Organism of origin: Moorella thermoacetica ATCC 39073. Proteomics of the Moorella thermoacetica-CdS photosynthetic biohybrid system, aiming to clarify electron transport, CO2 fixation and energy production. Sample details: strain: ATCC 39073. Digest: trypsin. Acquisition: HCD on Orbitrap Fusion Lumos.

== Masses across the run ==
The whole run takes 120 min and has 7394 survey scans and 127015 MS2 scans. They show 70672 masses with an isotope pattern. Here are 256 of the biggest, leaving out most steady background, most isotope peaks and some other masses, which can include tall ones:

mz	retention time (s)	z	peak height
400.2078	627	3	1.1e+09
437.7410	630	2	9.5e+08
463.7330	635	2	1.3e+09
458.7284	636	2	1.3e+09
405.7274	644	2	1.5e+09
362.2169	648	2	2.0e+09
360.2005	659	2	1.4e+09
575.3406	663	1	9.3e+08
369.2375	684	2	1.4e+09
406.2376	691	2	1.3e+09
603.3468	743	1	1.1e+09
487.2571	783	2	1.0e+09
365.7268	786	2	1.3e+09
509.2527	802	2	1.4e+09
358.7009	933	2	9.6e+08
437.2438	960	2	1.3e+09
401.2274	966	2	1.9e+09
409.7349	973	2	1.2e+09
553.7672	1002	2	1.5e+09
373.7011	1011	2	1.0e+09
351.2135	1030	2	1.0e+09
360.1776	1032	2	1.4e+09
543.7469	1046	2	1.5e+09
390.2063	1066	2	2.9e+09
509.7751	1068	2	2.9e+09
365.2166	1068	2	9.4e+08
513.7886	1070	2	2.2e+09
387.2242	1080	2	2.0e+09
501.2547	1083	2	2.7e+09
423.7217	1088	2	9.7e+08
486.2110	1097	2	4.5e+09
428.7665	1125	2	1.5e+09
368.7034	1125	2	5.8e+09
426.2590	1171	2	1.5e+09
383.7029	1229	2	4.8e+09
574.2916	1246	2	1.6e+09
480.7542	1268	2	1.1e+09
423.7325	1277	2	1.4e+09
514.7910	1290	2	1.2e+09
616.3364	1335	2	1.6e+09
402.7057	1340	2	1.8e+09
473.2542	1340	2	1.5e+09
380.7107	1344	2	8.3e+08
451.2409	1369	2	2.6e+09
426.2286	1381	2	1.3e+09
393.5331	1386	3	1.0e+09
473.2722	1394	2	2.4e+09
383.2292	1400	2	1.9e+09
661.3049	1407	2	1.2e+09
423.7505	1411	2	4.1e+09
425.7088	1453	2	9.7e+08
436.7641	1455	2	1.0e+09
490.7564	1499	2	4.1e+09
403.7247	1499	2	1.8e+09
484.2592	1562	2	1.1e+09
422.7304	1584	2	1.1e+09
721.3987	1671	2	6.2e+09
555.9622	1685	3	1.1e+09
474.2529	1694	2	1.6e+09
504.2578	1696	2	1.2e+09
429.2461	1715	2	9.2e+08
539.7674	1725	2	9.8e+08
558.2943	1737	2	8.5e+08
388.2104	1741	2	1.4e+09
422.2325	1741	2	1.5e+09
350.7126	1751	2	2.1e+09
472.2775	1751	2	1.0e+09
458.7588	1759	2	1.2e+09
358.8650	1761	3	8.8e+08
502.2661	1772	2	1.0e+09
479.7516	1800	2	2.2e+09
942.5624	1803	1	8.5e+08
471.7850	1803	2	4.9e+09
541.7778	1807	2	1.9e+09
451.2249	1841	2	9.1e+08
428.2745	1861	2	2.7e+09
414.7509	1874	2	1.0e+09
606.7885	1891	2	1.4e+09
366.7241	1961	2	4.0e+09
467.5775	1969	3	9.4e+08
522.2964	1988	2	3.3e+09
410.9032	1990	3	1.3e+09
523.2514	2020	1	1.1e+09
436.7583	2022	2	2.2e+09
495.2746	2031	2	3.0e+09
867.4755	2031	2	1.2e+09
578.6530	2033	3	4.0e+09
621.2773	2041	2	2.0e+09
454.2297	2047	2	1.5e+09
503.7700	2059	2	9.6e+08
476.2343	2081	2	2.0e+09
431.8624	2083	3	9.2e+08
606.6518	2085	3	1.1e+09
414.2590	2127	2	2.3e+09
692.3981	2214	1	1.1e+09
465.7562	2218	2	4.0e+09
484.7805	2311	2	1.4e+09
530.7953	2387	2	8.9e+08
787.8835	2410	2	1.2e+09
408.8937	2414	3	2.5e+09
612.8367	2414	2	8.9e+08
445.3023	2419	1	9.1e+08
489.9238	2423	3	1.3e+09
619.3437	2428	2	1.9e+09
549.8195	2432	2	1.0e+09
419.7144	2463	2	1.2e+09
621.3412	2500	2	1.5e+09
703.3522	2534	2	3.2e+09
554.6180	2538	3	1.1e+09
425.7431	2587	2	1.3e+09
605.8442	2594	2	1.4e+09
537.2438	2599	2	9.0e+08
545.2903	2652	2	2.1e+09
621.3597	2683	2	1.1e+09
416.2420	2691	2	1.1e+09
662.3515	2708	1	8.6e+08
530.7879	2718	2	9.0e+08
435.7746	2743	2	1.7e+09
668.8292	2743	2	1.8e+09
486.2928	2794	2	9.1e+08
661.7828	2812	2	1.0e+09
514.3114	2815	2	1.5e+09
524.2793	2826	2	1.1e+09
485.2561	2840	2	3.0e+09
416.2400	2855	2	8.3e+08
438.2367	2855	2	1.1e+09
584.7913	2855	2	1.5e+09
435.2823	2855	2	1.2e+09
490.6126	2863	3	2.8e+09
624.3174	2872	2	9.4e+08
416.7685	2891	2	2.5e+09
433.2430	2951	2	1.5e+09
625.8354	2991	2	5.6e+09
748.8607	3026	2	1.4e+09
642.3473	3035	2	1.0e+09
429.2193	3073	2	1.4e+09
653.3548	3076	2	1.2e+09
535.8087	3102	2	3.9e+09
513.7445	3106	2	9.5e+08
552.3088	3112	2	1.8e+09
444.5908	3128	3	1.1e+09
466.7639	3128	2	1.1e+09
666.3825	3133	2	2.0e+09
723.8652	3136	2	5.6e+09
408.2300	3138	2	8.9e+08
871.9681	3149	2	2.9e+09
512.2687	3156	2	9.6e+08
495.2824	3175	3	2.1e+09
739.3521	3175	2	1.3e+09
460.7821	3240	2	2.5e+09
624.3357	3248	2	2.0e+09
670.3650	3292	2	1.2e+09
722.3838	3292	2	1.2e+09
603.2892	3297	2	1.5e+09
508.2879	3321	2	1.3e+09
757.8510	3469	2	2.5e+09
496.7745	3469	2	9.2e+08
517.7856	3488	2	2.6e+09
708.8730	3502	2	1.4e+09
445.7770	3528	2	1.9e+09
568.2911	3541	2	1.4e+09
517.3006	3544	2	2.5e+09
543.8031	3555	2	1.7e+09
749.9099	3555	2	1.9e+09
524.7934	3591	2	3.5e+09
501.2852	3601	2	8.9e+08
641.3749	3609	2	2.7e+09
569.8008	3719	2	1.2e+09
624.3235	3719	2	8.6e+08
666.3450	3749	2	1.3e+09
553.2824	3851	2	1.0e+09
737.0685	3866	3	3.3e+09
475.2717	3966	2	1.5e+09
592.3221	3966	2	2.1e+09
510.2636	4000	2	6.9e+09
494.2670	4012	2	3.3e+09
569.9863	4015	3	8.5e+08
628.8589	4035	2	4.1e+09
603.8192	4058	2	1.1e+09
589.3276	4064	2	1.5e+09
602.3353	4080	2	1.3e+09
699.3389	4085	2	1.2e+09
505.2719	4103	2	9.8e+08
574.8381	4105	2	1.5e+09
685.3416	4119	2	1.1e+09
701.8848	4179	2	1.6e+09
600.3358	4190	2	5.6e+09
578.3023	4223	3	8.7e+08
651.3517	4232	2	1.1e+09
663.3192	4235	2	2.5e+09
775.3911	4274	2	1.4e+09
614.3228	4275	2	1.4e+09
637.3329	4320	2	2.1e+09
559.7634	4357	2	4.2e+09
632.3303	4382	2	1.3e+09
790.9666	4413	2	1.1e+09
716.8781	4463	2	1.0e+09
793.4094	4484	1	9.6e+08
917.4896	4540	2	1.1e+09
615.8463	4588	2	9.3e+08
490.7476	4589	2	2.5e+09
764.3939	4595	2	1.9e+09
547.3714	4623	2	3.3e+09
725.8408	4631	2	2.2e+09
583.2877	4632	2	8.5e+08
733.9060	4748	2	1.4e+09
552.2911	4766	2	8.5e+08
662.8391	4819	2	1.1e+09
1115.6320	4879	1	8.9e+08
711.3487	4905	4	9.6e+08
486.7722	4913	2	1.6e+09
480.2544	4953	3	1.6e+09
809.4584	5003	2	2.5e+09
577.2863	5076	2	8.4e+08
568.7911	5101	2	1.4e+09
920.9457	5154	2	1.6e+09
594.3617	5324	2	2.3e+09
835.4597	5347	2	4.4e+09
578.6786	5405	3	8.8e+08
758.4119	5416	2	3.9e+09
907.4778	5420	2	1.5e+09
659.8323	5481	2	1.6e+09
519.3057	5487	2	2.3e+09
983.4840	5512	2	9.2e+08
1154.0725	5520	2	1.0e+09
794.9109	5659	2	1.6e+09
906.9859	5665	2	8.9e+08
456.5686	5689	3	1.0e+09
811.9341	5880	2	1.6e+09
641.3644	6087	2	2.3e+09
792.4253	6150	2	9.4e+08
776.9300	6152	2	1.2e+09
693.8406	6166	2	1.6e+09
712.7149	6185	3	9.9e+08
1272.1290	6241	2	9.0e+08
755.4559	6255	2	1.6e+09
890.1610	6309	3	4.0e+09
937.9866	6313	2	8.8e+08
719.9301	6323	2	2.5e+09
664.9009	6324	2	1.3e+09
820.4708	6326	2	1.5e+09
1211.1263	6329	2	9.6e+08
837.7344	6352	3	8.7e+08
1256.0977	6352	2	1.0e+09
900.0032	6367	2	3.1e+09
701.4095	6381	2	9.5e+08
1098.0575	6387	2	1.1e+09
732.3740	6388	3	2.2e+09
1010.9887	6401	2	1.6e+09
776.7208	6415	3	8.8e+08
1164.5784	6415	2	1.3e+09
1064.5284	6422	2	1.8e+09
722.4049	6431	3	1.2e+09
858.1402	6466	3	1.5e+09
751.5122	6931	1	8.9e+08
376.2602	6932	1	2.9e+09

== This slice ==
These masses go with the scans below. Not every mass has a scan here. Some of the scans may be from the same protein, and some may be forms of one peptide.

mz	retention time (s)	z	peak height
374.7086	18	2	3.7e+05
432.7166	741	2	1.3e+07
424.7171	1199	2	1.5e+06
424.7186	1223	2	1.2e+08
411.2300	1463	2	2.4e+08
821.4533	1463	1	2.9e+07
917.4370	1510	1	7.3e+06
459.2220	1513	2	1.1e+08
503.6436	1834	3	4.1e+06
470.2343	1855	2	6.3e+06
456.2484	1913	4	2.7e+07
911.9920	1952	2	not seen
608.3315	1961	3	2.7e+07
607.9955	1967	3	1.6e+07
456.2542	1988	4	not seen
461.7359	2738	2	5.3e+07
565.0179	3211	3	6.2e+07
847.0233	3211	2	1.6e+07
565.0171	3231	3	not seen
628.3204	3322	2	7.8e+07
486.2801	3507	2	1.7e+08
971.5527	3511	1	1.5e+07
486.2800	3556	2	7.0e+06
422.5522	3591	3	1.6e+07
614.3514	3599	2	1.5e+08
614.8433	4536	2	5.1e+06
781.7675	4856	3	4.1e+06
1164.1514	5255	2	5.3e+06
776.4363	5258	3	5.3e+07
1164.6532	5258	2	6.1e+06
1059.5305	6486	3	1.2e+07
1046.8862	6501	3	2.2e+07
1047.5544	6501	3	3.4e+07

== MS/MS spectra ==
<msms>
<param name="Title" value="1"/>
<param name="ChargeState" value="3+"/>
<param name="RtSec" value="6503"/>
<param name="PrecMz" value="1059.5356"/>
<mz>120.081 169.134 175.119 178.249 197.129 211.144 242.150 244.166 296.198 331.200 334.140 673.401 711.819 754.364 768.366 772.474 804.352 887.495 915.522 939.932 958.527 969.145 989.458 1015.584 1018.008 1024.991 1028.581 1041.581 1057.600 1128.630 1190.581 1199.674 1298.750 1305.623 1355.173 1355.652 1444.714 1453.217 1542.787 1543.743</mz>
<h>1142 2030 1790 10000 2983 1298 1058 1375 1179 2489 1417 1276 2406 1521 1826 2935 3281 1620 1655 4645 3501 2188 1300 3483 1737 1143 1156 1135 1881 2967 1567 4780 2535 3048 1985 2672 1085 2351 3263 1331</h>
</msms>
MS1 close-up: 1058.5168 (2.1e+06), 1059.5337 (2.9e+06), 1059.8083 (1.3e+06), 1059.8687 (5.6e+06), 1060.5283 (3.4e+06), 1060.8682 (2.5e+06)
Candidates: {"TGLPVVTEVMDQNLVEDVAAVADVLQIGSR plus a potassium ion in place of a proton (+37.956 Da), site not determined": "weak, 40%"}
Peak labels: y12 1199.674, y9 958.527, y15 1542.787, y24(2+) 1305.623, int PV 197.129, y11 1128.630, y7 772.474, y13 1298.750, y27(2+) 1453.217, y27(3+) 969.145, int PV-CO 169.134, y25(2+) 1355.173, y10 1057.600, y1 175.119, y8 887.495, y22(2+) 1190.581, a3 244.166, int LP 211.144, y6 673.401, int PVV 296.198, y27-NH3(2+) 1444.714, int LQ 242.150

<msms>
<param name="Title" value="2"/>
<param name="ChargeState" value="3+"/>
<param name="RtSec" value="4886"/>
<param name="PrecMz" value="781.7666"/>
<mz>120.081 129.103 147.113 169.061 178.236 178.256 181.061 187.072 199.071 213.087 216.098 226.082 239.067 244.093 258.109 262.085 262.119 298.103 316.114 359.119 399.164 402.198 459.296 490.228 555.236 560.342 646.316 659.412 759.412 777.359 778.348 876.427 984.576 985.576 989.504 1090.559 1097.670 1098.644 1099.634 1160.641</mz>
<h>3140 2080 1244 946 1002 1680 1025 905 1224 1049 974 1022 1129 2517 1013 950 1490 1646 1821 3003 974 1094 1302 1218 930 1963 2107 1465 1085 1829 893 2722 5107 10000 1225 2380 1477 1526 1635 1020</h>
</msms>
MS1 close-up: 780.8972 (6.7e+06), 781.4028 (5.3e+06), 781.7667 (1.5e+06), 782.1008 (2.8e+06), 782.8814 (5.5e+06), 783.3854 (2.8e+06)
Candidates: {"NM[Oxidation]QNFALLQAVGQTNKPVLLK": "weak, 60%"}
Peak labels: Imm-F 120.081, b20-NH3(2+) 1090.559, y1-H2O 129.103, y10 1097.670, y1 147.113, b2 262.085
Likely also present: EGEFNPDIVTGALAK, 2+, precursor 780.89. Ions: b2 187.072, b3 316.114, y5 459.296, y6 560.342, y7 659.412, y10 984.576

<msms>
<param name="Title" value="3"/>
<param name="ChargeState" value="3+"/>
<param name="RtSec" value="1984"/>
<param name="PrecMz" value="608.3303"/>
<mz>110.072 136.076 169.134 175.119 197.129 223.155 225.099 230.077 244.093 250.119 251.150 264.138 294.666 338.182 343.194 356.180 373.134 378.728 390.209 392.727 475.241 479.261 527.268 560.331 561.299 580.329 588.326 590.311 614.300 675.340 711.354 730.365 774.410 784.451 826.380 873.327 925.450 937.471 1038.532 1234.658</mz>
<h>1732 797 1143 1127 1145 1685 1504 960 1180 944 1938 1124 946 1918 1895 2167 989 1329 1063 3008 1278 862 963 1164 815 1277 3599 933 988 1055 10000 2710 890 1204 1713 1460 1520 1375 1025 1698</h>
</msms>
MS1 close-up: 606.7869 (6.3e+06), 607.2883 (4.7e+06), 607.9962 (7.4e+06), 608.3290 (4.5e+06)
Candidates: {"HLSHLPVIVDPSHGTGR as its M+1 isotope": "very strong, 99%"}
Peak labels: y7 711.354, b5 588.326, b7(2+) 392.727, y7(2+) 356.180, b2 251.150, b3 338.182, b6(2+) 343.194, Imm-H 110.072, y8 826.380, y12 1234.658, a2 223.155, y9 925.450, int SH 225.099, b4 475.241, b7 784.451, a5 560.331, int PV 197.129, int PV-CO 169.134, y1 175.119, y5(2+) 264.138, y4 390.209, y10 1038.532, y6 614.300, y5 527.268, b5(2+) 294.666

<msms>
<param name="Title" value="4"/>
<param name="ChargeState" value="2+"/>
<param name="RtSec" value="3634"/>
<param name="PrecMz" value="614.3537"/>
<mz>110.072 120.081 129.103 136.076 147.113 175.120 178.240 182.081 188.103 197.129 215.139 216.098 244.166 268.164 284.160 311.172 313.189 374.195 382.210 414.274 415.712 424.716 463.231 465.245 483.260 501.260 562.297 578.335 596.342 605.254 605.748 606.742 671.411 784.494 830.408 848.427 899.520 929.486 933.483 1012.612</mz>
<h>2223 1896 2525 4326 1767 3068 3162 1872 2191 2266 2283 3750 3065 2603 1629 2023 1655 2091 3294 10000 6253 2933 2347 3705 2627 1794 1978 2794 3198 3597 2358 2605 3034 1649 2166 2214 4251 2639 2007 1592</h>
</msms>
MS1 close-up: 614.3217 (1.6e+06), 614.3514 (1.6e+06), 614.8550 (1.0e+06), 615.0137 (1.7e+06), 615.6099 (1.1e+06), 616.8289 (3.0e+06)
Candidates: {"NTLDLSAVPAVK": "very strong, 99%"}
Peak labels: y4 414.274, y9 899.520, b2 216.098, y7 671.411, int AVP 268.164, y1-H2O 129.103, a2 188.103, b3-H2O 311.172, y1 147.113, y8 784.494, y10 1012.612

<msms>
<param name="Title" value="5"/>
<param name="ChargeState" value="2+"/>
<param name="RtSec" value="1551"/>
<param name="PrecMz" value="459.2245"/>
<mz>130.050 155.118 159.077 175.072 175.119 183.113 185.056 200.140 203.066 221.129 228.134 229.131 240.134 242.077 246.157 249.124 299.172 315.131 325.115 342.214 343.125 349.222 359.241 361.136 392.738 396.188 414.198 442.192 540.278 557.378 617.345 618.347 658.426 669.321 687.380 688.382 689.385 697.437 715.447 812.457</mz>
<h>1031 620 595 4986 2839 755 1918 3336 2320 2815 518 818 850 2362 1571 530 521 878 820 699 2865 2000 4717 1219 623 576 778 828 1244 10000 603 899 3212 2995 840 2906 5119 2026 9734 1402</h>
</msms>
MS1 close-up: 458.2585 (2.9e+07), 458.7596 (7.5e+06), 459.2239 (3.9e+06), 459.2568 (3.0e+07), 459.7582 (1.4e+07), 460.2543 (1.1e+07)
Candidates: {"TFETYTR": "strong, 90%"}
Peak labels: y5 669.321, y1 175.119, a2 221.129, y4 540.278, b2 249.124
Likely also present: DSGTVVLAR, 2+, precursor 459.26. Ions: b2 203.066, y2 246.157, y3 359.241, b4 361.136, y5 557.378, y6 658.426, y7 715.447

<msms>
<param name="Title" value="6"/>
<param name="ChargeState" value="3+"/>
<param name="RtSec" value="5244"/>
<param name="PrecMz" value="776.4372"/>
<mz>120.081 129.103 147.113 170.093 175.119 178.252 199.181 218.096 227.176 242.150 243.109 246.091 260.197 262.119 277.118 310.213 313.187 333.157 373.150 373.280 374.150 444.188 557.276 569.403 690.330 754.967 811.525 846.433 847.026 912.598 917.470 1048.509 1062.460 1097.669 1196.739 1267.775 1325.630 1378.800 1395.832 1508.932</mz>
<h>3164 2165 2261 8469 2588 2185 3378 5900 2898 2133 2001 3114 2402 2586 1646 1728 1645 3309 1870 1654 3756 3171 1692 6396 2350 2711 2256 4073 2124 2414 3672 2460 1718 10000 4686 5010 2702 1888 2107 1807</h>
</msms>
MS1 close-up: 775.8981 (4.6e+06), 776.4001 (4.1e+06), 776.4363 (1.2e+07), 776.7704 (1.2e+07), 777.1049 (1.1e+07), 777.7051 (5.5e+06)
Candidates: {"NMQNFALLQAVGQTNKPVLLK": "very strong, 99%"}
Peak labels: y10 1097.669, y5 569.403, a2 218.096, y12 1267.775, y11 1196.739, b3 374.150, int LL-CO 199.181, int NFA 333.157, Imm-F 120.081, b2 246.091, int LL 227.176, y14(2+) 754.967, int NF 262.119, y8 912.598, y2 260.197, y1 147.113, y1-H2O 129.103, int LQ 242.150, y16(2+) 847.026, y13 1395.832, int QN 243.109, y13-NH3 1378.800, y14 1508.932, int PVL 310.213, y3 373.280, int LQA 313.187

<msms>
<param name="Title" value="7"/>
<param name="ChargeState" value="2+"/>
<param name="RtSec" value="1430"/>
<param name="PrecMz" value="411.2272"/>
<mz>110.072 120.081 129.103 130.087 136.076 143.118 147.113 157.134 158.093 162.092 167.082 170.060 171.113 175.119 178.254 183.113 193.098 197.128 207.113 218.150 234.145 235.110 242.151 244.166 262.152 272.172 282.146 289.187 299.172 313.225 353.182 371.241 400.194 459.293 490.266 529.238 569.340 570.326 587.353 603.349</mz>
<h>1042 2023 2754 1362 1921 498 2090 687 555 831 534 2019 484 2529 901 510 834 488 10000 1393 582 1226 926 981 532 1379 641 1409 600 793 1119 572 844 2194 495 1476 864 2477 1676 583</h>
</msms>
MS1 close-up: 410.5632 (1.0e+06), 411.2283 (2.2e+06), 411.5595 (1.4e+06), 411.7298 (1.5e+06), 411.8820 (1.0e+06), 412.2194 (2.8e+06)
Candidates: {"SFQGLAAK": "strong, 90%"}
Peak labels: a2 207.113, y1-H2O 129.103, y6-NH3 570.326, y5 459.293, y1 147.113, Imm-F 120.081, y6 587.353, y3 289.187, y2 218.150, y1-NH3 130.087, b2 235.110, int GLA 242.151, int QGL 299.172, int GL-CO 143.118, int GL 171.113

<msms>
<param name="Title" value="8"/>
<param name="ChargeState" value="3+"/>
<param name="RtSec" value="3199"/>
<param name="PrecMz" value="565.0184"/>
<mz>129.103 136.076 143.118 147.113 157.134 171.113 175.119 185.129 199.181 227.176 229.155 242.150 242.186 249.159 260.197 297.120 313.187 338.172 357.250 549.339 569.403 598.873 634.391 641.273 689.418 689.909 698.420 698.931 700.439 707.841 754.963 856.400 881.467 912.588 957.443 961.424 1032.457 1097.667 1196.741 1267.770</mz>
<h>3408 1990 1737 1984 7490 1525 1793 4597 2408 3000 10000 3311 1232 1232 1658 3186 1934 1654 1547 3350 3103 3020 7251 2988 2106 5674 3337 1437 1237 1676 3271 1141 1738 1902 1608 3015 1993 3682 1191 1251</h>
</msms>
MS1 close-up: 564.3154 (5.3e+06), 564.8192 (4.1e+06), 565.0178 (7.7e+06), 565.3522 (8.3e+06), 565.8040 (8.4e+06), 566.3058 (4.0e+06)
Against scan 6, the neutral mass is about 634.26 Da lighter. The peaks in common include scan 6's y1, y2, y5, y8, y10, y11, y12 and y14(2+).
Candidates: {"ALLQAVGQTNKPVLLK": "very strong, 99%"}
Peak labels: a2 157.134, y12(2+) 634.391, y13-NH3(2+) 689.909, b2 185.129, y10 1097.667, y1-H2O 129.103, y10(2+) 549.339, y13(2+) 698.420, int LQ 242.150, y14(2+) 754.963, y5 569.403, y11(2+) 598.873, int LL 227.176, int LL-CO 199.181, y13-H2O(2+) 689.418, y1 147.113, int LQA 313.187, y8 912.588, int AV-CO 143.118, y2 260.197, int AV 171.113, y12 1267.770, y2-H2O 242.186, y11 1196.741

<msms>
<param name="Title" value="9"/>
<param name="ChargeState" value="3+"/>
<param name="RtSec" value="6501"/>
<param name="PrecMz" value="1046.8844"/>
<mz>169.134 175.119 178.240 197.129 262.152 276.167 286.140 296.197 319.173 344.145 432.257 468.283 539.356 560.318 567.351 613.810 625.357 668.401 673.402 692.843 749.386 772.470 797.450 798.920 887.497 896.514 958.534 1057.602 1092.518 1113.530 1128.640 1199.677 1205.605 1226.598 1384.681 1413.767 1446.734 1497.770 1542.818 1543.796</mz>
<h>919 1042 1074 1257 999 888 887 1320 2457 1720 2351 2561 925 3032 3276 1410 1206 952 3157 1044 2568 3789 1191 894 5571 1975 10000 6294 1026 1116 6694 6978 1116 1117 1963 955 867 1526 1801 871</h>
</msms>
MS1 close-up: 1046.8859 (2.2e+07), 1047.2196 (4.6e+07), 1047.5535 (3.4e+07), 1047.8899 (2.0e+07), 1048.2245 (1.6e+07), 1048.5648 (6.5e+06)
Candidates: {"TGLPVVTEVMDQNLVEDVAAVADVLQIGSR": "very strong, 99%"}
Peak labels: y9 958.534, y12 1199.677, y11 1128.640, y10 1057.602, y8 887.497, y7 772.470, b6 567.351, y6 673.402, y5 560.318, b5 468.283, y3 319.173, y4 432.257, b9 896.514, b13 1384.681, y15 1542.818, int VED 344.145, b14 1497.770, int PVV 296.197, int PV 197.129, int PVVTEV 625.357, b8 797.450, y1 175.119, y2 262.152, y14 1413.767, b7 668.401, a6 539.356, int PV-CO 169.134, int DVA 286.140

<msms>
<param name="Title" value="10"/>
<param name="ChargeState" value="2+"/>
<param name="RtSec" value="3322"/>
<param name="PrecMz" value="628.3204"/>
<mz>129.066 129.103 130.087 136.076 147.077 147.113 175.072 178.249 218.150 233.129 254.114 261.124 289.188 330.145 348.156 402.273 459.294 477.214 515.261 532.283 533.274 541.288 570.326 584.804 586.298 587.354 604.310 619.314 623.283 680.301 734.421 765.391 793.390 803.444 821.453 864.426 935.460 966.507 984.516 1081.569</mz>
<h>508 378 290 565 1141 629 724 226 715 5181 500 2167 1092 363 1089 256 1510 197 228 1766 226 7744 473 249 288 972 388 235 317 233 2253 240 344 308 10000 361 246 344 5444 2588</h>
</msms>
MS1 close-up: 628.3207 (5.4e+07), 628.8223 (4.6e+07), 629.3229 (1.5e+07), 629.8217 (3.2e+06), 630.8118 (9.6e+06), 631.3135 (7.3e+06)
Relative to scan 7, this peptide measures about 434.19 Da heavier. The peaks in common include scan 7's y1, y2, y3, y5 and y6.
Candidates: {"SSPYSFQGLAAK": "very strong, 99%"}
Peak labels: y8 821.453, y10(2+) 541.288, y9 984.516, int PY-CO 233.129, y10 1081.569, y7 734.421, int PY 261.124, y10-H2O(2+) 532.283, y5 459.294, a2 147.077, y3 289.188, int SPY 348.156, y6 587.354, b2 175.072, y2 218.150, y1 147.113, Imm-Y 136.076, b3-H2O 254.114, y6-NH3 570.326, y1-H2O 129.103, int SPY-H2O 330.145, y9-H2O 966.507, int PYSFQ 623.283, y8-H2O 803.444, y1-NH3 130.087, y4 402.273, y11(2+) 584.804, parent-H2O(2+) 619.314, int PYSFQG 680.301

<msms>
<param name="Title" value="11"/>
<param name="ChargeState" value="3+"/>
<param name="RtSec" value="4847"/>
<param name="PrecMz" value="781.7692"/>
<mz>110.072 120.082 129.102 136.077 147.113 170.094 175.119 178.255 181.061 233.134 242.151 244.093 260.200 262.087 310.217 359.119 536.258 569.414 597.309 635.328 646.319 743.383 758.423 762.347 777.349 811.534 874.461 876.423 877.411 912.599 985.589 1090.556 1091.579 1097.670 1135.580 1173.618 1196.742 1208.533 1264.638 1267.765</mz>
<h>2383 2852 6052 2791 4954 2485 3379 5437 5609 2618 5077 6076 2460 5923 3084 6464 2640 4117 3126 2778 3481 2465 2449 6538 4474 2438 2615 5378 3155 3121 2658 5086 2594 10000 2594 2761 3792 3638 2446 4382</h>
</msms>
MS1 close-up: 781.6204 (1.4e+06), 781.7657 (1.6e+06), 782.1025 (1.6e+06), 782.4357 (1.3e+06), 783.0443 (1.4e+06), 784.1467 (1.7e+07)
Against scan 6, the neutral mass is about 16.00 Da heavier. Recurring here: scan 6's y1, y2, y8, y10, y11 and y12. Moved by the same mass: scan 6's b2 to 262.087.
Candidates: {"NM[Oxidation]QNFALLQAVGQTNKPVLLK": "strong, 90%"}
Peak labels: y10 1097.670, y1-H2O 129.102, b2 262.087, y1 147.113, y12 1267.765, y11 1196.742, y8 912.599, Imm-F 120.082, y2 260.200, y7 811.534

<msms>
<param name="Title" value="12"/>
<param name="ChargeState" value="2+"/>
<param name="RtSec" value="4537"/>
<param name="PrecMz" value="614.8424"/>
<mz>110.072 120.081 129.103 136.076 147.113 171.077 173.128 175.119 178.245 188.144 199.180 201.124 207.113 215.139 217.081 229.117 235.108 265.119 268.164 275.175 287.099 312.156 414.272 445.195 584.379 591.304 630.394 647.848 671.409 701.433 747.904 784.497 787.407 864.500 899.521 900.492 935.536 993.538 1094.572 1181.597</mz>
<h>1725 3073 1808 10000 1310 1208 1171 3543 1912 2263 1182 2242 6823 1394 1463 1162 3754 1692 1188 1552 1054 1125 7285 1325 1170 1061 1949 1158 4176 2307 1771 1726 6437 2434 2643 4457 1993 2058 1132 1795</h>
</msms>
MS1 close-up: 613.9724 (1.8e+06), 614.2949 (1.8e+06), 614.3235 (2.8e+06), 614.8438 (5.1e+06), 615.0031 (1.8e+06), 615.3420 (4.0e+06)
Relative to scan 4, this peptide measures about 0.98 Da heavier. Recurring here: scan 4's y1, y4, y7, y8 and y9. Moved by the same mass: scan 4's b2 to 217.081.
Candidates: {"N[Deamidated]TLDLSAVPAVK": "very strong, 98%"}
Peak labels: y4 414.272, y7 671.409, y9 899.521, y1-H2O 129.103, y8 784.497, b2 217.081, b4 445.195, y1 147.113, int AVP 268.164, y6 584.379, b3-H2O 312.156

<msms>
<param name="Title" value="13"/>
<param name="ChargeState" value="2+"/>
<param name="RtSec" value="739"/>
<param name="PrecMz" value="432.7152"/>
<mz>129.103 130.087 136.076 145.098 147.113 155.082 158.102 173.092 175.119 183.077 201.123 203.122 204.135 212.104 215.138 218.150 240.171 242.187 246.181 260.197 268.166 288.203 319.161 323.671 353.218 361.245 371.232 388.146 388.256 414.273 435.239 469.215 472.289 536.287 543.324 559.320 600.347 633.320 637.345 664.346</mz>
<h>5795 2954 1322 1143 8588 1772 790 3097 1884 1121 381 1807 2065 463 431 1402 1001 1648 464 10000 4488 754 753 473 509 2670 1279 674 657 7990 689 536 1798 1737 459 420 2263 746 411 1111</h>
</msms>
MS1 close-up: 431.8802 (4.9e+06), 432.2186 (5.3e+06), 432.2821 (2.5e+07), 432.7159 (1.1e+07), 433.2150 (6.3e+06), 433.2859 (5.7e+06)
Candidates: {"EAGATM[Oxidation]LR": "strong, 90%"}
Peak labels: a2 173.092, y6-CH4SO 600.347, y1 175.119, y4-CH4SO 472.289, y4 536.287, b2-H2O 183.077, y6 664.346, y2 288.203, y3 435.239, y6-H2O(2+) 323.671, y5-CH4SO 543.324

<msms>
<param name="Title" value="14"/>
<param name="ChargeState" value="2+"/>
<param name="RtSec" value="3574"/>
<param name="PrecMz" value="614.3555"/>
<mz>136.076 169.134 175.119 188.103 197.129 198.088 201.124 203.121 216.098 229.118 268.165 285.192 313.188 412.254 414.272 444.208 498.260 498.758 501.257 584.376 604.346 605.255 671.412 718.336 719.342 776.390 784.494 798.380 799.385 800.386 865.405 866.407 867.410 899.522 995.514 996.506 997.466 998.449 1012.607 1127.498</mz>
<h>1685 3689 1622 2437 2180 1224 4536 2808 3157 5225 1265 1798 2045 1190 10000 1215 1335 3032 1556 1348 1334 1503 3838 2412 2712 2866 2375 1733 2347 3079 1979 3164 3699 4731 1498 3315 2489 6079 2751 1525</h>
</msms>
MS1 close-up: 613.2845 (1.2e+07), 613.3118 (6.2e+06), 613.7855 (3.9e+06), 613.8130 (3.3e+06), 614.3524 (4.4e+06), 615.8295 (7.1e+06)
The same precursor as scan 4. Shared peaks include that scan's b2, y4, y7, y8, y9 and y10.
Candidates: {"NTLDLSAVPAVK": "strong, 90%"}
Peak labels: y4 414.272, y9 899.522, y7 671.412, b2 216.098, y10 1012.607, a2 188.103, y8 784.494, y6 584.376, int AVP 268.165, b2-H2O 198.088, b4 444.208

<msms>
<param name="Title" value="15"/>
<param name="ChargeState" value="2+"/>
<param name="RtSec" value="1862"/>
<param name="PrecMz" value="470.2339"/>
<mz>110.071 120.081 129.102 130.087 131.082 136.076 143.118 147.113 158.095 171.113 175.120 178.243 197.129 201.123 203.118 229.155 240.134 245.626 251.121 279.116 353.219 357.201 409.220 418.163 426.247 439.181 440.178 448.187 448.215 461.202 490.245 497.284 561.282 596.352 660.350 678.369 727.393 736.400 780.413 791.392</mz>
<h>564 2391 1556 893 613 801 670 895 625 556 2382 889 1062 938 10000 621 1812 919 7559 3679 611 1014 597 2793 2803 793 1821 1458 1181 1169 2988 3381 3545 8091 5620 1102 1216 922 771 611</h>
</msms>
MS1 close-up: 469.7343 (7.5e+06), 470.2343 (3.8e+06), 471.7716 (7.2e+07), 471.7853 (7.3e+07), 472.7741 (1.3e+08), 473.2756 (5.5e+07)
Candidates: {"FMVAPM[Oxidation]AR as its M+1 isotope": "very strong, 99%"}
Peak labels: y6-CH4SO 596.352, a2 251.121, y6 660.350, b2 279.116, y5 561.282, y5-CH4SO 497.284, y4 490.245, y4-CH4SO 426.247, Imm-F 120.081, y1 175.120, y7-CH4SO 727.393, y4(2+) 245.626, y1-NH3 158.095, y7 791.392

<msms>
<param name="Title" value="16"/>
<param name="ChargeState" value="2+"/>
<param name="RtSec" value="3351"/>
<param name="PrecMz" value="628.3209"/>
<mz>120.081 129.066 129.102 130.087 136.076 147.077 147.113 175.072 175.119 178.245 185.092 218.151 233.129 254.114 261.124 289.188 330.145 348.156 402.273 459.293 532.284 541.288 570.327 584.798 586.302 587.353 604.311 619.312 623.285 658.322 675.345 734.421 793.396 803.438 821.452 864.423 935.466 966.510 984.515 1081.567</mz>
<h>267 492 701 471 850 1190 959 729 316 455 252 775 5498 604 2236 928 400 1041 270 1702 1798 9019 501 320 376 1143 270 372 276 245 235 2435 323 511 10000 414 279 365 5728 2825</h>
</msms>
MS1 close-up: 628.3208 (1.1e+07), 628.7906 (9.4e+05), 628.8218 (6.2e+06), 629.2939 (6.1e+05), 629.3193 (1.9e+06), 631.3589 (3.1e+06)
The same precursor as scan 10 and at about the same time. Recurring here: that scan's y5, y6, y7, y8, y9, y10, y10(2+) and y11(2+).
Candidates: {"SSPYSFQGLAAK": "very strong, 99%"}
Peak labels: y8 821.452, y10(2+) 541.288, y9 984.515, int PY-CO 233.129, y10 1081.567, y7 734.421, int PY 261.124, y10-H2O(2+) 532.284, y5 459.293, a2 147.077, y6 587.353, int SPY 348.156, y1 147.113, y3 289.188, Imm-Y 136.076, y2 218.151, b2 175.072, y1-H2O 129.102, b3-H2O 254.114, y8-H2O 803.438, y6-NH3 570.327, y1-NH3 130.087, int SPY-H2O 330.145, parent-H2O(2+) 619.312, y9-H2O 966.510, y11(2+) 584.798, int PYSFQ 623.285, y4 402.273, Imm-F 120.081, int SP 185.092

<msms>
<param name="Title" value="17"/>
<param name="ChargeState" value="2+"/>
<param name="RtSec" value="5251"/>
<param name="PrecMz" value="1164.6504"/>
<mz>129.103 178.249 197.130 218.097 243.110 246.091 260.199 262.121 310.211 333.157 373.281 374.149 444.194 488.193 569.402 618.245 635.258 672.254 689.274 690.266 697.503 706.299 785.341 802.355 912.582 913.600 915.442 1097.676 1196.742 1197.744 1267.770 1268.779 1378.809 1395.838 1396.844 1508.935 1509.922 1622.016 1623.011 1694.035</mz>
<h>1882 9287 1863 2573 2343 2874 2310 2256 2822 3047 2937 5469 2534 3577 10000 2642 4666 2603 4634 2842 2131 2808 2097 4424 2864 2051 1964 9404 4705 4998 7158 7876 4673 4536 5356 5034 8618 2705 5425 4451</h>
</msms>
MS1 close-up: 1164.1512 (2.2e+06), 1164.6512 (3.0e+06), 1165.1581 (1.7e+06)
Candidates: {"NMQNFALLQAVGQTNKPVLLK as its M+1 isotope": "very strong, 99%"}
Peak labels: y5 569.402, y10 1097.676, y12 13C 1268.779, y12 1267.770, b3 374.149, y15 13C 1623.011, y13 13C 1396.844, y14 1508.935, y11 13C 1197.744, y11 1196.742, y13-NH3 1378.809, b5 635.258, b6-NH3 689.274, y13 1395.838, b7-NH3 802.355, b4 488.193, int NFA 333.157, y3 373.281, b2 246.091, y8 912.582, int PVL 310.211, b6 706.299, y15 1622.016, b5-NH3 618.245, a2 218.097, int QN 243.110, y2 260.199, int NF 262.121, y6 697.503, b8-NH3 915.442, y1-H2O 129.103, int PV 197.130

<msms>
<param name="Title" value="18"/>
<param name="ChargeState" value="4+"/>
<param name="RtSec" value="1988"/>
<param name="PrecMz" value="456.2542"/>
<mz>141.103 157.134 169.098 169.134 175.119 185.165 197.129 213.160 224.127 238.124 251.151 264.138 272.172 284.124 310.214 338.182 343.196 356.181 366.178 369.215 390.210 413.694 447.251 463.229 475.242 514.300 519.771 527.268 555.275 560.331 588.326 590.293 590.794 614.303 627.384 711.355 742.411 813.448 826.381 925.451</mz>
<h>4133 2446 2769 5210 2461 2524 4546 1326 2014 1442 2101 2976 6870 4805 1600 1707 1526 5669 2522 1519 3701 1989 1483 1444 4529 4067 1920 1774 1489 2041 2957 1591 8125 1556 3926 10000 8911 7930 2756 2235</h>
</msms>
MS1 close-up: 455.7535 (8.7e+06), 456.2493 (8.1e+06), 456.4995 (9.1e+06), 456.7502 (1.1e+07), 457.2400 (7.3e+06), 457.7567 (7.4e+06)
Candidates: {"HLSHLPVIVDPSHGTGR": "strong, 90%"}
Peak labels: y7 711.355, y7(2+) 356.181, b4 475.242, y4 390.210, y5(2+) 264.138, b5 588.326, y8 826.381, y1 175.119, y9 925.451, b2 251.151, a5 560.331, y8(2+) 413.694, y10(2+) 519.771, y5 527.268, b3 338.182, int LPV 310.214, y6 614.303, b6(2+) 343.196, y9(2+) 463.229, b4(2+) 238.124

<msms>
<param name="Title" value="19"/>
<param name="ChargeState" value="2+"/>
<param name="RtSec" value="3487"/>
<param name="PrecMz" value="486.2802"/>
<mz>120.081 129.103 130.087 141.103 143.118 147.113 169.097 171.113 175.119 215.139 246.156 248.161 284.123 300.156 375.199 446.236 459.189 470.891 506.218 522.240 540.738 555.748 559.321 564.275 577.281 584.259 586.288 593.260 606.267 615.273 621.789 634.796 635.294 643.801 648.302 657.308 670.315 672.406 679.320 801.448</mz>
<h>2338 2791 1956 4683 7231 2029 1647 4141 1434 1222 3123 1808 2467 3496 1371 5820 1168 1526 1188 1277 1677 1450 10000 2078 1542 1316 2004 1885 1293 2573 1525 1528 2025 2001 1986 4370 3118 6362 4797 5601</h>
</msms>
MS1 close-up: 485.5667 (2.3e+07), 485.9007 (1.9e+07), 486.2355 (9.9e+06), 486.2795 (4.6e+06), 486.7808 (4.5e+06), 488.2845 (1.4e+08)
Candidates: {"GLEILAEAR": "very strong, 99%"}
Peak labels: y5 559.321, a2 143.118, y6 672.406, y4 446.236, y7 801.448, b2 171.113, b3 300.156, y2 246.156, y1 175.119, y3 375.199

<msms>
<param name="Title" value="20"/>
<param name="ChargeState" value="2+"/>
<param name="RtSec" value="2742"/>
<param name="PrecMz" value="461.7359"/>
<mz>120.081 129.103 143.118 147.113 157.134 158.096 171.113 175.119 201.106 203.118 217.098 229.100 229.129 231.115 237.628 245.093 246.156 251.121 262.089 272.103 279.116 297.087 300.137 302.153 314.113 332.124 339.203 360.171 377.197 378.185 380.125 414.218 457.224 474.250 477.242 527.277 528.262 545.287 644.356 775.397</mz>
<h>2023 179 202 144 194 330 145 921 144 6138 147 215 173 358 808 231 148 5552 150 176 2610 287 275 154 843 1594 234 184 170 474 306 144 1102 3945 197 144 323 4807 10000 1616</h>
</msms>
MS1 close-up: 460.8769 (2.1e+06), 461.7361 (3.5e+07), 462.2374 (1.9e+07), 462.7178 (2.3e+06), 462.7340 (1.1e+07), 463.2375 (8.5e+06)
Candidates: {"FMVAPMAR": "very strong, 99%"}
Peak labels: y6 644.356, a2 251.121, y5 545.287, y4 474.250, b2 279.116, Imm-F 120.081, y7 775.397, y4-NH3 457.224, y1 175.119, y4(2+) 237.628, b3 378.185, int MV 231.115, b5-H2O 528.262, int APM 300.137, int PM 229.100, int VA-CO 143.118, b3-H2O 360.171, y2-NH3 229.129, y3 377.197, int MVA 302.153, y2 246.156, int VA 171.113, int PM-CO 201.106

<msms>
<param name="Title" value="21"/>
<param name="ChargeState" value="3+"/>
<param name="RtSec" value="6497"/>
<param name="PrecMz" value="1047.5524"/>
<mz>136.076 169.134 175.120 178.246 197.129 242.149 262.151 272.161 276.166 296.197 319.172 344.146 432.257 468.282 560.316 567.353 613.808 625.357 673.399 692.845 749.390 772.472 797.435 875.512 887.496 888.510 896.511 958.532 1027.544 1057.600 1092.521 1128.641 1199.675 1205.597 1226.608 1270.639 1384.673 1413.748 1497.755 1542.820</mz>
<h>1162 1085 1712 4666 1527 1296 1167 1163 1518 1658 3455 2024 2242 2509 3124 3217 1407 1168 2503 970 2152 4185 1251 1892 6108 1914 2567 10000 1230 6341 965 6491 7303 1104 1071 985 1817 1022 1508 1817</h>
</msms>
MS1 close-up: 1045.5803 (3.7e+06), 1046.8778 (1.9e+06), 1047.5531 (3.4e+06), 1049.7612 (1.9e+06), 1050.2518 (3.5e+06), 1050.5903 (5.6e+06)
Candidates: {"TGLPVVTEVMDQNLVEDVAAVADVLQIGSR as its M+2 isotope": "very strong, 99%"}
Peak labels: y9 958.532, y12 1199.675, y11 1128.641, y10 1057.600, y8 887.496, y7 772.472, y3 319.172, b6 567.353, y5 560.316, b9 896.511, b5 468.282, y6 673.399, y4 432.257, int VED 344.146, b13 1384.673, y15 1542.820, y1 175.120, int PVV 296.197, int PV 197.129, b14 1497.755, int LQ 242.149, b8 797.435, b10 1027.544, int PVVTEV 625.357, y2 262.151, b3 272.161, int PV-CO 169.134, b12 1270.639

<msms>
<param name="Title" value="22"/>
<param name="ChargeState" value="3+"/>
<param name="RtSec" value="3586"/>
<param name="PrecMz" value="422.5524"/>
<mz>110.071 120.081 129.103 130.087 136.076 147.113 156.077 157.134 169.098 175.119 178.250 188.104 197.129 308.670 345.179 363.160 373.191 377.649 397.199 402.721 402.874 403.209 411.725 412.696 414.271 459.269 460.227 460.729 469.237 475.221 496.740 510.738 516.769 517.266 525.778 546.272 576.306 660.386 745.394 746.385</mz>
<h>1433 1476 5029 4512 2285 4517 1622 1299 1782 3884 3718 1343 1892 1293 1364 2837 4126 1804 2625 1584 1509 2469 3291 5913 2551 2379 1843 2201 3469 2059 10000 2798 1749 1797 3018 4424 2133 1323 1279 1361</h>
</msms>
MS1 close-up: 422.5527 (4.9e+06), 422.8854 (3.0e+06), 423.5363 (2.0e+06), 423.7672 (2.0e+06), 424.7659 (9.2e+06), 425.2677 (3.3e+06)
Candidates: {"NTLDLSAVPAVK + a calcium ion in place of two protons (+37.947 Da) (site open)": "weak, 40%"}
Peak labels: y1-H2O 129.103, y1 147.113, y1-NH3 130.087, y9(2+) 469.237, y10(2+) 525.778, y4 414.271, y9-NH3(2+) 460.729, y11(2+) 576.306, y9-H2O(2+) 460.227, y10-NH3(2+) 517.266, y10-H2O(2+) 516.769, a2 188.104

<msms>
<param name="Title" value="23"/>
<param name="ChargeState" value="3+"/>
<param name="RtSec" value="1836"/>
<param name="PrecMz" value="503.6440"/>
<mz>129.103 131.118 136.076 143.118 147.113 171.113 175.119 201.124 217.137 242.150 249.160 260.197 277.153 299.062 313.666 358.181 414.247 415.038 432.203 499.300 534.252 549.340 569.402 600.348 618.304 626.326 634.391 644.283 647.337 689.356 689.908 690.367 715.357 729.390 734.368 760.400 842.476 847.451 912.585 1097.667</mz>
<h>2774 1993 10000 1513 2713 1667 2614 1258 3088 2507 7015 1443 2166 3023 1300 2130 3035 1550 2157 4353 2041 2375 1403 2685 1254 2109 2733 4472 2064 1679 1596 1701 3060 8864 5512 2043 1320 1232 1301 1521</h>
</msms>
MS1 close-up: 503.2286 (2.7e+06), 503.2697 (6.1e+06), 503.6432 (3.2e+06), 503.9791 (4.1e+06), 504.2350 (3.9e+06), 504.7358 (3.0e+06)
Compared with scan 8, the neutral mass is about 184.12 Da lighter. The peaks in common include scan 8's y1, y2, y5, y8, y10, y10(2+) and y12(2+).
Candidates: {"LQAVGQTNKPVLLK": "strong, 90%"}
Peak labels: y1-H2O 129.103, y12(2+) 634.391, y1 147.113, b2 242.150, y10(2+) 549.340, y13-NH3(2+) 689.908, y10 1097.667, y2 260.197, y5 569.402, y8 912.585

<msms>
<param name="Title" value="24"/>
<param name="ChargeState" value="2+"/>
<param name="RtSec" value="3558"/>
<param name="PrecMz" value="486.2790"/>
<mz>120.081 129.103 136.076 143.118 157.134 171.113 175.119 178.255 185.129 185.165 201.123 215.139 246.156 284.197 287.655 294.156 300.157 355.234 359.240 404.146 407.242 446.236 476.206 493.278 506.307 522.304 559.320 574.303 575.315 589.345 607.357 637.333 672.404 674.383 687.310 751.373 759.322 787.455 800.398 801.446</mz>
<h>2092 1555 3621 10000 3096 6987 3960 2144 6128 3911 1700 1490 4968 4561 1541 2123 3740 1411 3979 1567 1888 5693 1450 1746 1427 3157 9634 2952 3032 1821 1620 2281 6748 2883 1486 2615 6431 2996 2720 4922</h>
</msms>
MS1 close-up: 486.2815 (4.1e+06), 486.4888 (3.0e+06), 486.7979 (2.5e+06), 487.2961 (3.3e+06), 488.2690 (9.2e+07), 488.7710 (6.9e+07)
Same precursor as scan 19. The peaks in common include scan 19's b2, b3, y1, y2, y4, y5, y6 and y7.
Candidates: {"GLEILAEAR": "very strong, 99%"}
Peak labels: a2 143.118, y5 559.320, b2 171.113, y6 672.404, int LA 185.129, y4 446.236, y2 246.156, y7 801.446, y1 175.119, b3 300.157, int LA-CO 157.134
Likely also present: GVHIVTVNDYLAR, 3+, precursor 486.27. Ions: b3 294.156, y3 359.240, b4 407.242, b5 506.307, y4 522.304, b6 607.357, y5 637.333, y6 751.373

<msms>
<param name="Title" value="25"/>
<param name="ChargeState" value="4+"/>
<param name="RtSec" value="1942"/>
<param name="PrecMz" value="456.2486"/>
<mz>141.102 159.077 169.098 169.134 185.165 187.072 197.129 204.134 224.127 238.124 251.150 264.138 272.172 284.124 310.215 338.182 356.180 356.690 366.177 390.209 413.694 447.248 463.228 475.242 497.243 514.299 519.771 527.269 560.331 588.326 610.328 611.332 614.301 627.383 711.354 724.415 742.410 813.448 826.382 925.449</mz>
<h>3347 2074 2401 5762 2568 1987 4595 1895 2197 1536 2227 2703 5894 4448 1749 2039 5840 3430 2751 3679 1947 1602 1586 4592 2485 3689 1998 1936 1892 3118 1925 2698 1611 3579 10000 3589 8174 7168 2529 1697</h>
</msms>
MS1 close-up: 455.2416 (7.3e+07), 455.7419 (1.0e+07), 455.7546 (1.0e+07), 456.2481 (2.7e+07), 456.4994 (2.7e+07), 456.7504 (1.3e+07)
The same precursor as scan 18. The peaks in common include that scan's y6, y7, y7(2+), y8, y8(2+), y9, y9(2+) and y10(2+).
Candidates: {"HLSHLPVIVDPSHGTGR": "very strong, 99%"}
Peak labels: y7 711.354, y7(2+) 356.180, b4 475.242, y4 390.209, b5 588.326, y5(2+) 264.138, y8 826.382, b2 251.150, b3 338.182, y10(2+) 519.771, y8(2+) 413.694, y5 527.269, a5 560.331, int LPV 310.215, y9 925.449, y6 614.301, a4 447.248, y9(2+) 463.228, b4(2+) 238.124

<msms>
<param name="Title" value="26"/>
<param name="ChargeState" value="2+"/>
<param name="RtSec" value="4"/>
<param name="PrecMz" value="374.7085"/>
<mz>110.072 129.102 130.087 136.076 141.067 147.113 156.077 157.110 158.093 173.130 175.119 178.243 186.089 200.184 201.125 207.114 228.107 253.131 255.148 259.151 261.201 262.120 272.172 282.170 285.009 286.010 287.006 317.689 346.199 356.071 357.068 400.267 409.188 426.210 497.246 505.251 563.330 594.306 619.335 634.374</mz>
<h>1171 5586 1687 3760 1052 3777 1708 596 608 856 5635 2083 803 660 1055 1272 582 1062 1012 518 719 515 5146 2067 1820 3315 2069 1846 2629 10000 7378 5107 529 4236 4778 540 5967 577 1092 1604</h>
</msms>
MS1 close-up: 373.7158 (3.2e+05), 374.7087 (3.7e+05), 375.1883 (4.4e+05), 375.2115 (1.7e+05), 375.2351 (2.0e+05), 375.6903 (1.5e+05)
Candidates: {"GGAYKPR": "very strong, 99%"}
Peak labels: y4 563.330, y1 175.119, y2 272.172, y3 400.267, Imm-Y 136.076, y6(2+) 346.199, y4(2+) 282.170, y5(2+) 317.689, y5 634.374, y2-NH3 255.148, b3 186.089, a3 158.093, y1-H2O 157.110

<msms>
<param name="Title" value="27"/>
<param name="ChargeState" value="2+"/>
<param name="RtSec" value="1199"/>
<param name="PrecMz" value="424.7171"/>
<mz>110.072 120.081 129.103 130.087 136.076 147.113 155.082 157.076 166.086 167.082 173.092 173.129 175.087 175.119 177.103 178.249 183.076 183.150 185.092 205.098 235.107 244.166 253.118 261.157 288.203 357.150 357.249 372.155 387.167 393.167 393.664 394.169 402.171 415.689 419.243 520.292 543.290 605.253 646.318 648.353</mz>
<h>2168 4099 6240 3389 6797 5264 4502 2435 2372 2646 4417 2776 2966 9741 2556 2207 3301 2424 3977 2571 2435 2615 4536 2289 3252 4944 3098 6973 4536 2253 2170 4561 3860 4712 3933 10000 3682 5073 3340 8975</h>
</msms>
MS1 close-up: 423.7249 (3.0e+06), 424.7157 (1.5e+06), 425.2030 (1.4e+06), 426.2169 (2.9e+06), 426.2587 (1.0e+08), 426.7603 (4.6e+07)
Compared with scan 13, this peptide measures about 16.00 Da lighter. Shared peaks include scan 13's y1 and y2. Shifted by that mass: that scan's y3 to 419.243, y4 to 520.292, y6 to 648.353.
Candidates: {"EAGATMLR": "very strong, 99%"}
Peak labels: y4 520.292, y1 175.119, y6 648.353, a2 173.092, y3 419.243, b2-H2O 183.076, y2 288.203

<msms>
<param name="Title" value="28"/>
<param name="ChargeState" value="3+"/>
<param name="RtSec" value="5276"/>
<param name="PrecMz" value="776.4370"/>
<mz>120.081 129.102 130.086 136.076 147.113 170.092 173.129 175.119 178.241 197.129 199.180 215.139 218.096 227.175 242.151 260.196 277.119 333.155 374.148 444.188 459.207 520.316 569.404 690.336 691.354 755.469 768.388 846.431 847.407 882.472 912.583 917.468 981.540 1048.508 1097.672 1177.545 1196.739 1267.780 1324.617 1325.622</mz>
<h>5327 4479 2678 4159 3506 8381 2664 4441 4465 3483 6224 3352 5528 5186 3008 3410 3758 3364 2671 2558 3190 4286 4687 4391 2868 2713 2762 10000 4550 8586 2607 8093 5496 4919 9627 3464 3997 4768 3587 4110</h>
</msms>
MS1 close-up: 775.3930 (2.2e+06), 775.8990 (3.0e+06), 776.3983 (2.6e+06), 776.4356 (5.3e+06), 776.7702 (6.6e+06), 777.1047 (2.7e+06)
The same precursor as scan 6. The peaks in common include that scan's b3, y1, y2, y5, y8, y10, y11 and y12.
Candidates: {"NMQNFALLQAVGQTNKPVLLK": "strong, 90%"}
Peak labels: y10 1097.672, a2 218.096, Imm-F 120.081, y12 1267.780, y5 569.404, y1-H2O 129.102, y11 1196.739, y1 147.113, y2 260.196, int NFA 333.155, y1-NH3 130.086, b3 374.148, y8 912.583
Likely also present: ILFEMAGVSEEVAR, 2+, precursor 775.90. Ions: y1 175.119, b2 227.175, y8 846.431, y9 917.468, y10 1048.508, y12 1324.617

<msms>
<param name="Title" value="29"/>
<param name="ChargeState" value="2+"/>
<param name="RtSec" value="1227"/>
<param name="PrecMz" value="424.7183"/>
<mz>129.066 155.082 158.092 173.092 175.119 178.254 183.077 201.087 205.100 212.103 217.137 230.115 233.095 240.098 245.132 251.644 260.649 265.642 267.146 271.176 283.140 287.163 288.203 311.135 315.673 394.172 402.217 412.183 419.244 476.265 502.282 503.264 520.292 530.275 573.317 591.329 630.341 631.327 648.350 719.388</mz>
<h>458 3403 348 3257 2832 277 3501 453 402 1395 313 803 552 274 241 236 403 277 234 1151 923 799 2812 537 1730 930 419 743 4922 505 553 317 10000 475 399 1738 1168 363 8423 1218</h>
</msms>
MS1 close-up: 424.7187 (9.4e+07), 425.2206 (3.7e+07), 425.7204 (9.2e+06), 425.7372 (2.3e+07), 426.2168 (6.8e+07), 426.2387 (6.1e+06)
Same precursor as scan 27 and at about the same time. Recurring here: scan 27's y1, y2, y3, y4 and y6.
Candidates: {"EAGATMLR": "very strong, 99%"}
Peak labels: y4 520.292, y6 648.350, y3 419.244, b2-H2O 183.077, a2 173.092, y1 175.119, y2 288.203, y5 591.329, y6-H2O(2+) 315.673, y7 719.388, y6-H2O 630.341, y2-NH3 271.176, a3 230.115, y5-H2O(2+) 287.163, b5-H2O 412.183, y4-H2O 502.282, int TM 233.095, b4-H2O 311.135, int AG 129.066, b2 201.087, y3-NH3 402.217, y4(2+) 260.649, int TM-CO 205.100, y5-H2O 573.317, y6-NH3 631.327, y1-NH3 158.092, y4-NH3 503.264, int ML-CO 217.137, b3-H2O 240.098, int ML 245.132, y4-H2O(2+) 251.644

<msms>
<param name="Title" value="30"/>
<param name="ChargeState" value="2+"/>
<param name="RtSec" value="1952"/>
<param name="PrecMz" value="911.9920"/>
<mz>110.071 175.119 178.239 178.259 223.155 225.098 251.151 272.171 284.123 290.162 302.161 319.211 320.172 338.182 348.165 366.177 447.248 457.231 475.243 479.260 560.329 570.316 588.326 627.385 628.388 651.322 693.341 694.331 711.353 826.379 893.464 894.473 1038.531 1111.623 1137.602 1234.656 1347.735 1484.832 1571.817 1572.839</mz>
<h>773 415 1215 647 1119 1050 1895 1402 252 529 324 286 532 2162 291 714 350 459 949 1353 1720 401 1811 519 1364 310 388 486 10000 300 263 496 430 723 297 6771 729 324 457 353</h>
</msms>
Candidates: {"HLSHLPVIVDPSHGTGR as its M+1 isotope": "very strong, 99%"}
Peak labels: y7 711.353, y12 1234.656, b3 338.182, b2 251.151, b5 588.326, a5 560.329, a2 223.155, int SH 225.098, b4 475.243, Imm-H 110.071, y13 1347.735, b10 1111.623, b3-H2O 320.172, y7-NH3 694.331, b4-H2O 457.231, y15 1571.817, y10 1038.531, y1 175.119, b5-H2O 570.316, y7-H2O 693.341, b15-H2O 1572.839, a4 447.248, y8 826.379, y11 1137.602

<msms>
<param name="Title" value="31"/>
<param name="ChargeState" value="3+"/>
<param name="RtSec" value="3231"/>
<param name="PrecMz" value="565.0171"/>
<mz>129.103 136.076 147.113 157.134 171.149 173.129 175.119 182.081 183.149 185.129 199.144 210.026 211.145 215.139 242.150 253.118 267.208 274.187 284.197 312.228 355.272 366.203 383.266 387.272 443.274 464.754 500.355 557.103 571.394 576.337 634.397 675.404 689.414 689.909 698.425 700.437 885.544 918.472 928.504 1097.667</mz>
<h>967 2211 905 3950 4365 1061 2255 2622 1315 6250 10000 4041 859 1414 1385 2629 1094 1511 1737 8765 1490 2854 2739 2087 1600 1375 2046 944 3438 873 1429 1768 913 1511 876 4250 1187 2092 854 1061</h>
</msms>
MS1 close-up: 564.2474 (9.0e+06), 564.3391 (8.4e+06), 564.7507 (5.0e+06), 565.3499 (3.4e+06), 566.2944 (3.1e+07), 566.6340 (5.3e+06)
Same precursor as scan 8. The peaks in common include scan 8's b2, y1, y10, y12(2+) and y13(2+).
Candidates: {"ALLQAVGQTNKPVLLK": "moderate, 80%"}
Peak labels: b2 185.129, a2 157.134, y13-NH3(2+) 689.909, y3-H2O 355.272, y12(2+) 634.397, y10 1097.667, y1-H2O 129.103, y13-H2O(2+) 689.414, y1 147.113, y13(2+) 698.425

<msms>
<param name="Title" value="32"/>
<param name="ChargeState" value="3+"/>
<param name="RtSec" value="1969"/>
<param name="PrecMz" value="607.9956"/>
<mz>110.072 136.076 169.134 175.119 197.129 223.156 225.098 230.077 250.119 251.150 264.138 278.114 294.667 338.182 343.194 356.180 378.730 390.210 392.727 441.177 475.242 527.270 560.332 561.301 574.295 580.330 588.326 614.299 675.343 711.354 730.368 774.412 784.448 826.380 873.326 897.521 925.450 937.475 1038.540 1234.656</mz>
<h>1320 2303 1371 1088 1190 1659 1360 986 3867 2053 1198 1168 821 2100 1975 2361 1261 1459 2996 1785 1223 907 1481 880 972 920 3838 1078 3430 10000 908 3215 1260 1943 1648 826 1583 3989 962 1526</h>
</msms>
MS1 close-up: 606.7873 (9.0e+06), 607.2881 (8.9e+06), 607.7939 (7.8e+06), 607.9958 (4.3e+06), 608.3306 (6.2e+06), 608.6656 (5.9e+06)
Same neutral mass as scan 25, in a different charge state and at about the same time. The peaks in common include scan 25's y4, y5, y5(2+), y6, y7, y7(2+), y8 and y9.
Candidates: {"HLSHLPVIVDPSHGTGR": "very strong, 99%"}
Peak labels: y7 711.354, b5 588.326, b7(2+) 392.727, y7(2+) 356.180, b3 338.182, b2 251.150, b6(2+) 343.194, y8 826.380, a2 223.156, y9 925.450, y12 1234.656, a5 560.332, y4 390.210, int PV-CO 169.134, int SH 225.098, Imm-H 110.072, b7 784.448, b4 475.242, y5(2+) 264.138, int PV 197.129, y1 175.119, y6 614.299, y10 1038.540, y5 527.270, b5(2+) 294.667
Likely also present: NYYVTGDQVR, 2+, precursor 607.79. Ions: b2 278.114, b3 441.177, y5 574.295, y6 675.343, y7 774.412, y8 937.475

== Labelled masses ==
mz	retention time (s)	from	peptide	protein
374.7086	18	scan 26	GGAYKPR	3-deoxy-D-arabinoheptulosonate-7-phosphate synthase (Q2RIU1)
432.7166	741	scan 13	EAGATM[Oxidation]LR	3-deoxy-D-arabinoheptulosonate-7-phosphate synthase (Q2RIU1)
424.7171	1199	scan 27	EAGATMLR	3-deoxy-D-arabinoheptulosonate-7-phosphate synthase (Q2RIU1)
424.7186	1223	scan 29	EAGATMLR	3-deoxy-D-arabinoheptulosonate-7-phosphate synthase (Q2RIU1)
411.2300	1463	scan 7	SFQGLAAK	3-deoxy-D-arabinoheptulosonate-7-phosphate synthase (Q2RIU1)
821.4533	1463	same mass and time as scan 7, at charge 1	SFQGLAAK	3-deoxy-D-arabinoheptulosonate-7-phosphate synthase (Q2RIU1)
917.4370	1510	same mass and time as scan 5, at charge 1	TFETYTR	3-deoxy-D-arabinoheptulosonate-7-phosphate synthase (Q2RIU1)
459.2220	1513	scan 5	TFETYTR	3-deoxy-D-arabinoheptulosonate-7-phosphate synthase (Q2RIU1)
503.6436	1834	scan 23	LQAVGQTNKPVLLK	3-deoxy-D-arabinoheptulosonate-7-phosphate synthase (Q2RIU1)
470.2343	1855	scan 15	FMVAPM[Oxidation]AR as its M+1 isotope	3-deoxy-D-arabinoheptulosonate-7-phosphate synthase (Q2RIU1)
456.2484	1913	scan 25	HLSHLPVIVDPSHGTGR	3-deoxy-D-arabinoheptulosonate-7-phosphate synthase (Q2RIU1)
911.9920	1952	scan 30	HLSHLPVIVDPSHGTGR as its M+1 isotope	3-deoxy-D-arabinoheptulosonate-7-phosphate synthase (Q2RIU1)
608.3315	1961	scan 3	HLSHLPVIVDPSHGTGR as its M+1 isotope	3-deoxy-D-arabinoheptulosonate-7-phosphate synthase (Q2RIU1)
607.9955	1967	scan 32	HLSHLPVIVDPSHGTGR	3-deoxy-D-arabinoheptulosonate-7-phosphate synthase (Q2RIU1)
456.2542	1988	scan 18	HLSHLPVIVDPSHGTGR	3-deoxy-D-arabinoheptulosonate-7-phosphate synthase (Q2RIU1)
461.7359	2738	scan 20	FMVAPMAR	3-deoxy-D-arabinoheptulosonate-7-phosphate synthase (Q2RIU1)
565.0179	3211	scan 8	ALLQAVGQTNKPVLLK	3-deoxy-D-arabinoheptulosonate-7-phosphate synthase (Q2RIU1)
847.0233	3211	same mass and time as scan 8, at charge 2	ALLQAVGQTNKPVLLK	3-deoxy-D-arabinoheptulosonate-7-phosphate synthase (Q2RIU1)
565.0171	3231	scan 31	ALLQAVGQTNKPVLLK (uncertain)	3-deoxy-D-arabinoheptulosonate-7-phosphate synthase (Q2RIU1), if the peptide is right
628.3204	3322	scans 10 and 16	SSPYSFQGLAAK	3-deoxy-D-arabinoheptulosonate-7-phosphate synthase (Q2RIU1)
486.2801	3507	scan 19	GLEILAEAR	3-deoxy-D-arabinoheptulosonate-7-phosphate synthase (Q2RIU1)
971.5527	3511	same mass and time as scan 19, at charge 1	GLEILAEAR	3-deoxy-D-arabinoheptulosonate-7-phosphate synthase (Q2RIU1)
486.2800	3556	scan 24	GLEILAEAR	3-deoxy-D-arabinoheptulosonate-7-phosphate synthase (Q2RIU1)
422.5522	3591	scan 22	NTLDLSAVPAVK with a calcium ion in place of two protons (+37.947 Da); the site is not settled (only a guess)	3-deoxy-D-arabinoheptulosonate-7-phosphate synthase (Q2RIU1), if the peptide is right
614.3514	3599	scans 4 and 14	NTLDLSAVPAVK	3-deoxy-D-arabinoheptulosonate-7-phosphate synthase (Q2RIU1)
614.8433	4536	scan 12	N[Deamidated]TLDLSAVPAVK	3-deoxy-D-arabinoheptulosonate-7-phosphate synthase (Q2RIU1)
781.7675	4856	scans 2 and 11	NM[Oxidation]QNFALLQAVGQTNKPVLLK	3-deoxy-D-arabinoheptulosonate-7-phosphate synthase (Q2RIU1)
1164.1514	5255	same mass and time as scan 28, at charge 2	NMQNFALLQAVGQTNKPVLLK	3-deoxy-D-arabinoheptulosonate-7-phosphate synthase (Q2RIU1)
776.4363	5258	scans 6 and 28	NMQNFALLQAVGQTNKPVLLK	3-deoxy-D-arabinoheptulosonate-7-phosphate synthase (Q2RIU1)
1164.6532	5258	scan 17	NMQNFALLQAVGQTNKPVLLK as its M+1 isotope	3-deoxy-D-arabinoheptulosonate-7-phosphate synthase (Q2RIU1)
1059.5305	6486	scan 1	TGLPVVTEVMDQNLVEDVAAVADVLQIGSR plus a potassium ion in place of a proton (+37.956 Da), site not determined (only a guess)	3-deoxy-D-arabinoheptulosonate-7-phosphate synthase (Q2RIU1), if the peptide is right
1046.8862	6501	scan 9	TGLPVVTEVMDQNLVEDVAAVADVLQIGSR	3-deoxy-D-arabinoheptulosonate-7-phosphate synthase (Q2RIU1)
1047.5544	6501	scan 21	TGLPVVTEVMDQNLVEDVAAVADVLQIGSR as its M+2 isotope	3-deoxy-D-arabinoheptulosonate-7-phosphate synthase (Q2RIU1)

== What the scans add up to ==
- Scans 3, 4, 5, 6, 7, 8, 9, 10, 11, 12, 13, 14, 15, 16, 17, 18, 19, 20, 21, 23, 24, 25, 26, 27, 28, 29, 30 and 32: 13 peptides of 3-deoxy-D-arabinoheptulosonate-7-phosphate synthase (Moth_1335, Q2RIU1). These scans cover residues 119-154, 157-207, 241-276 and 278-285 of its 342 residues. Scans 1, 2, 22 and 31 may belong here too.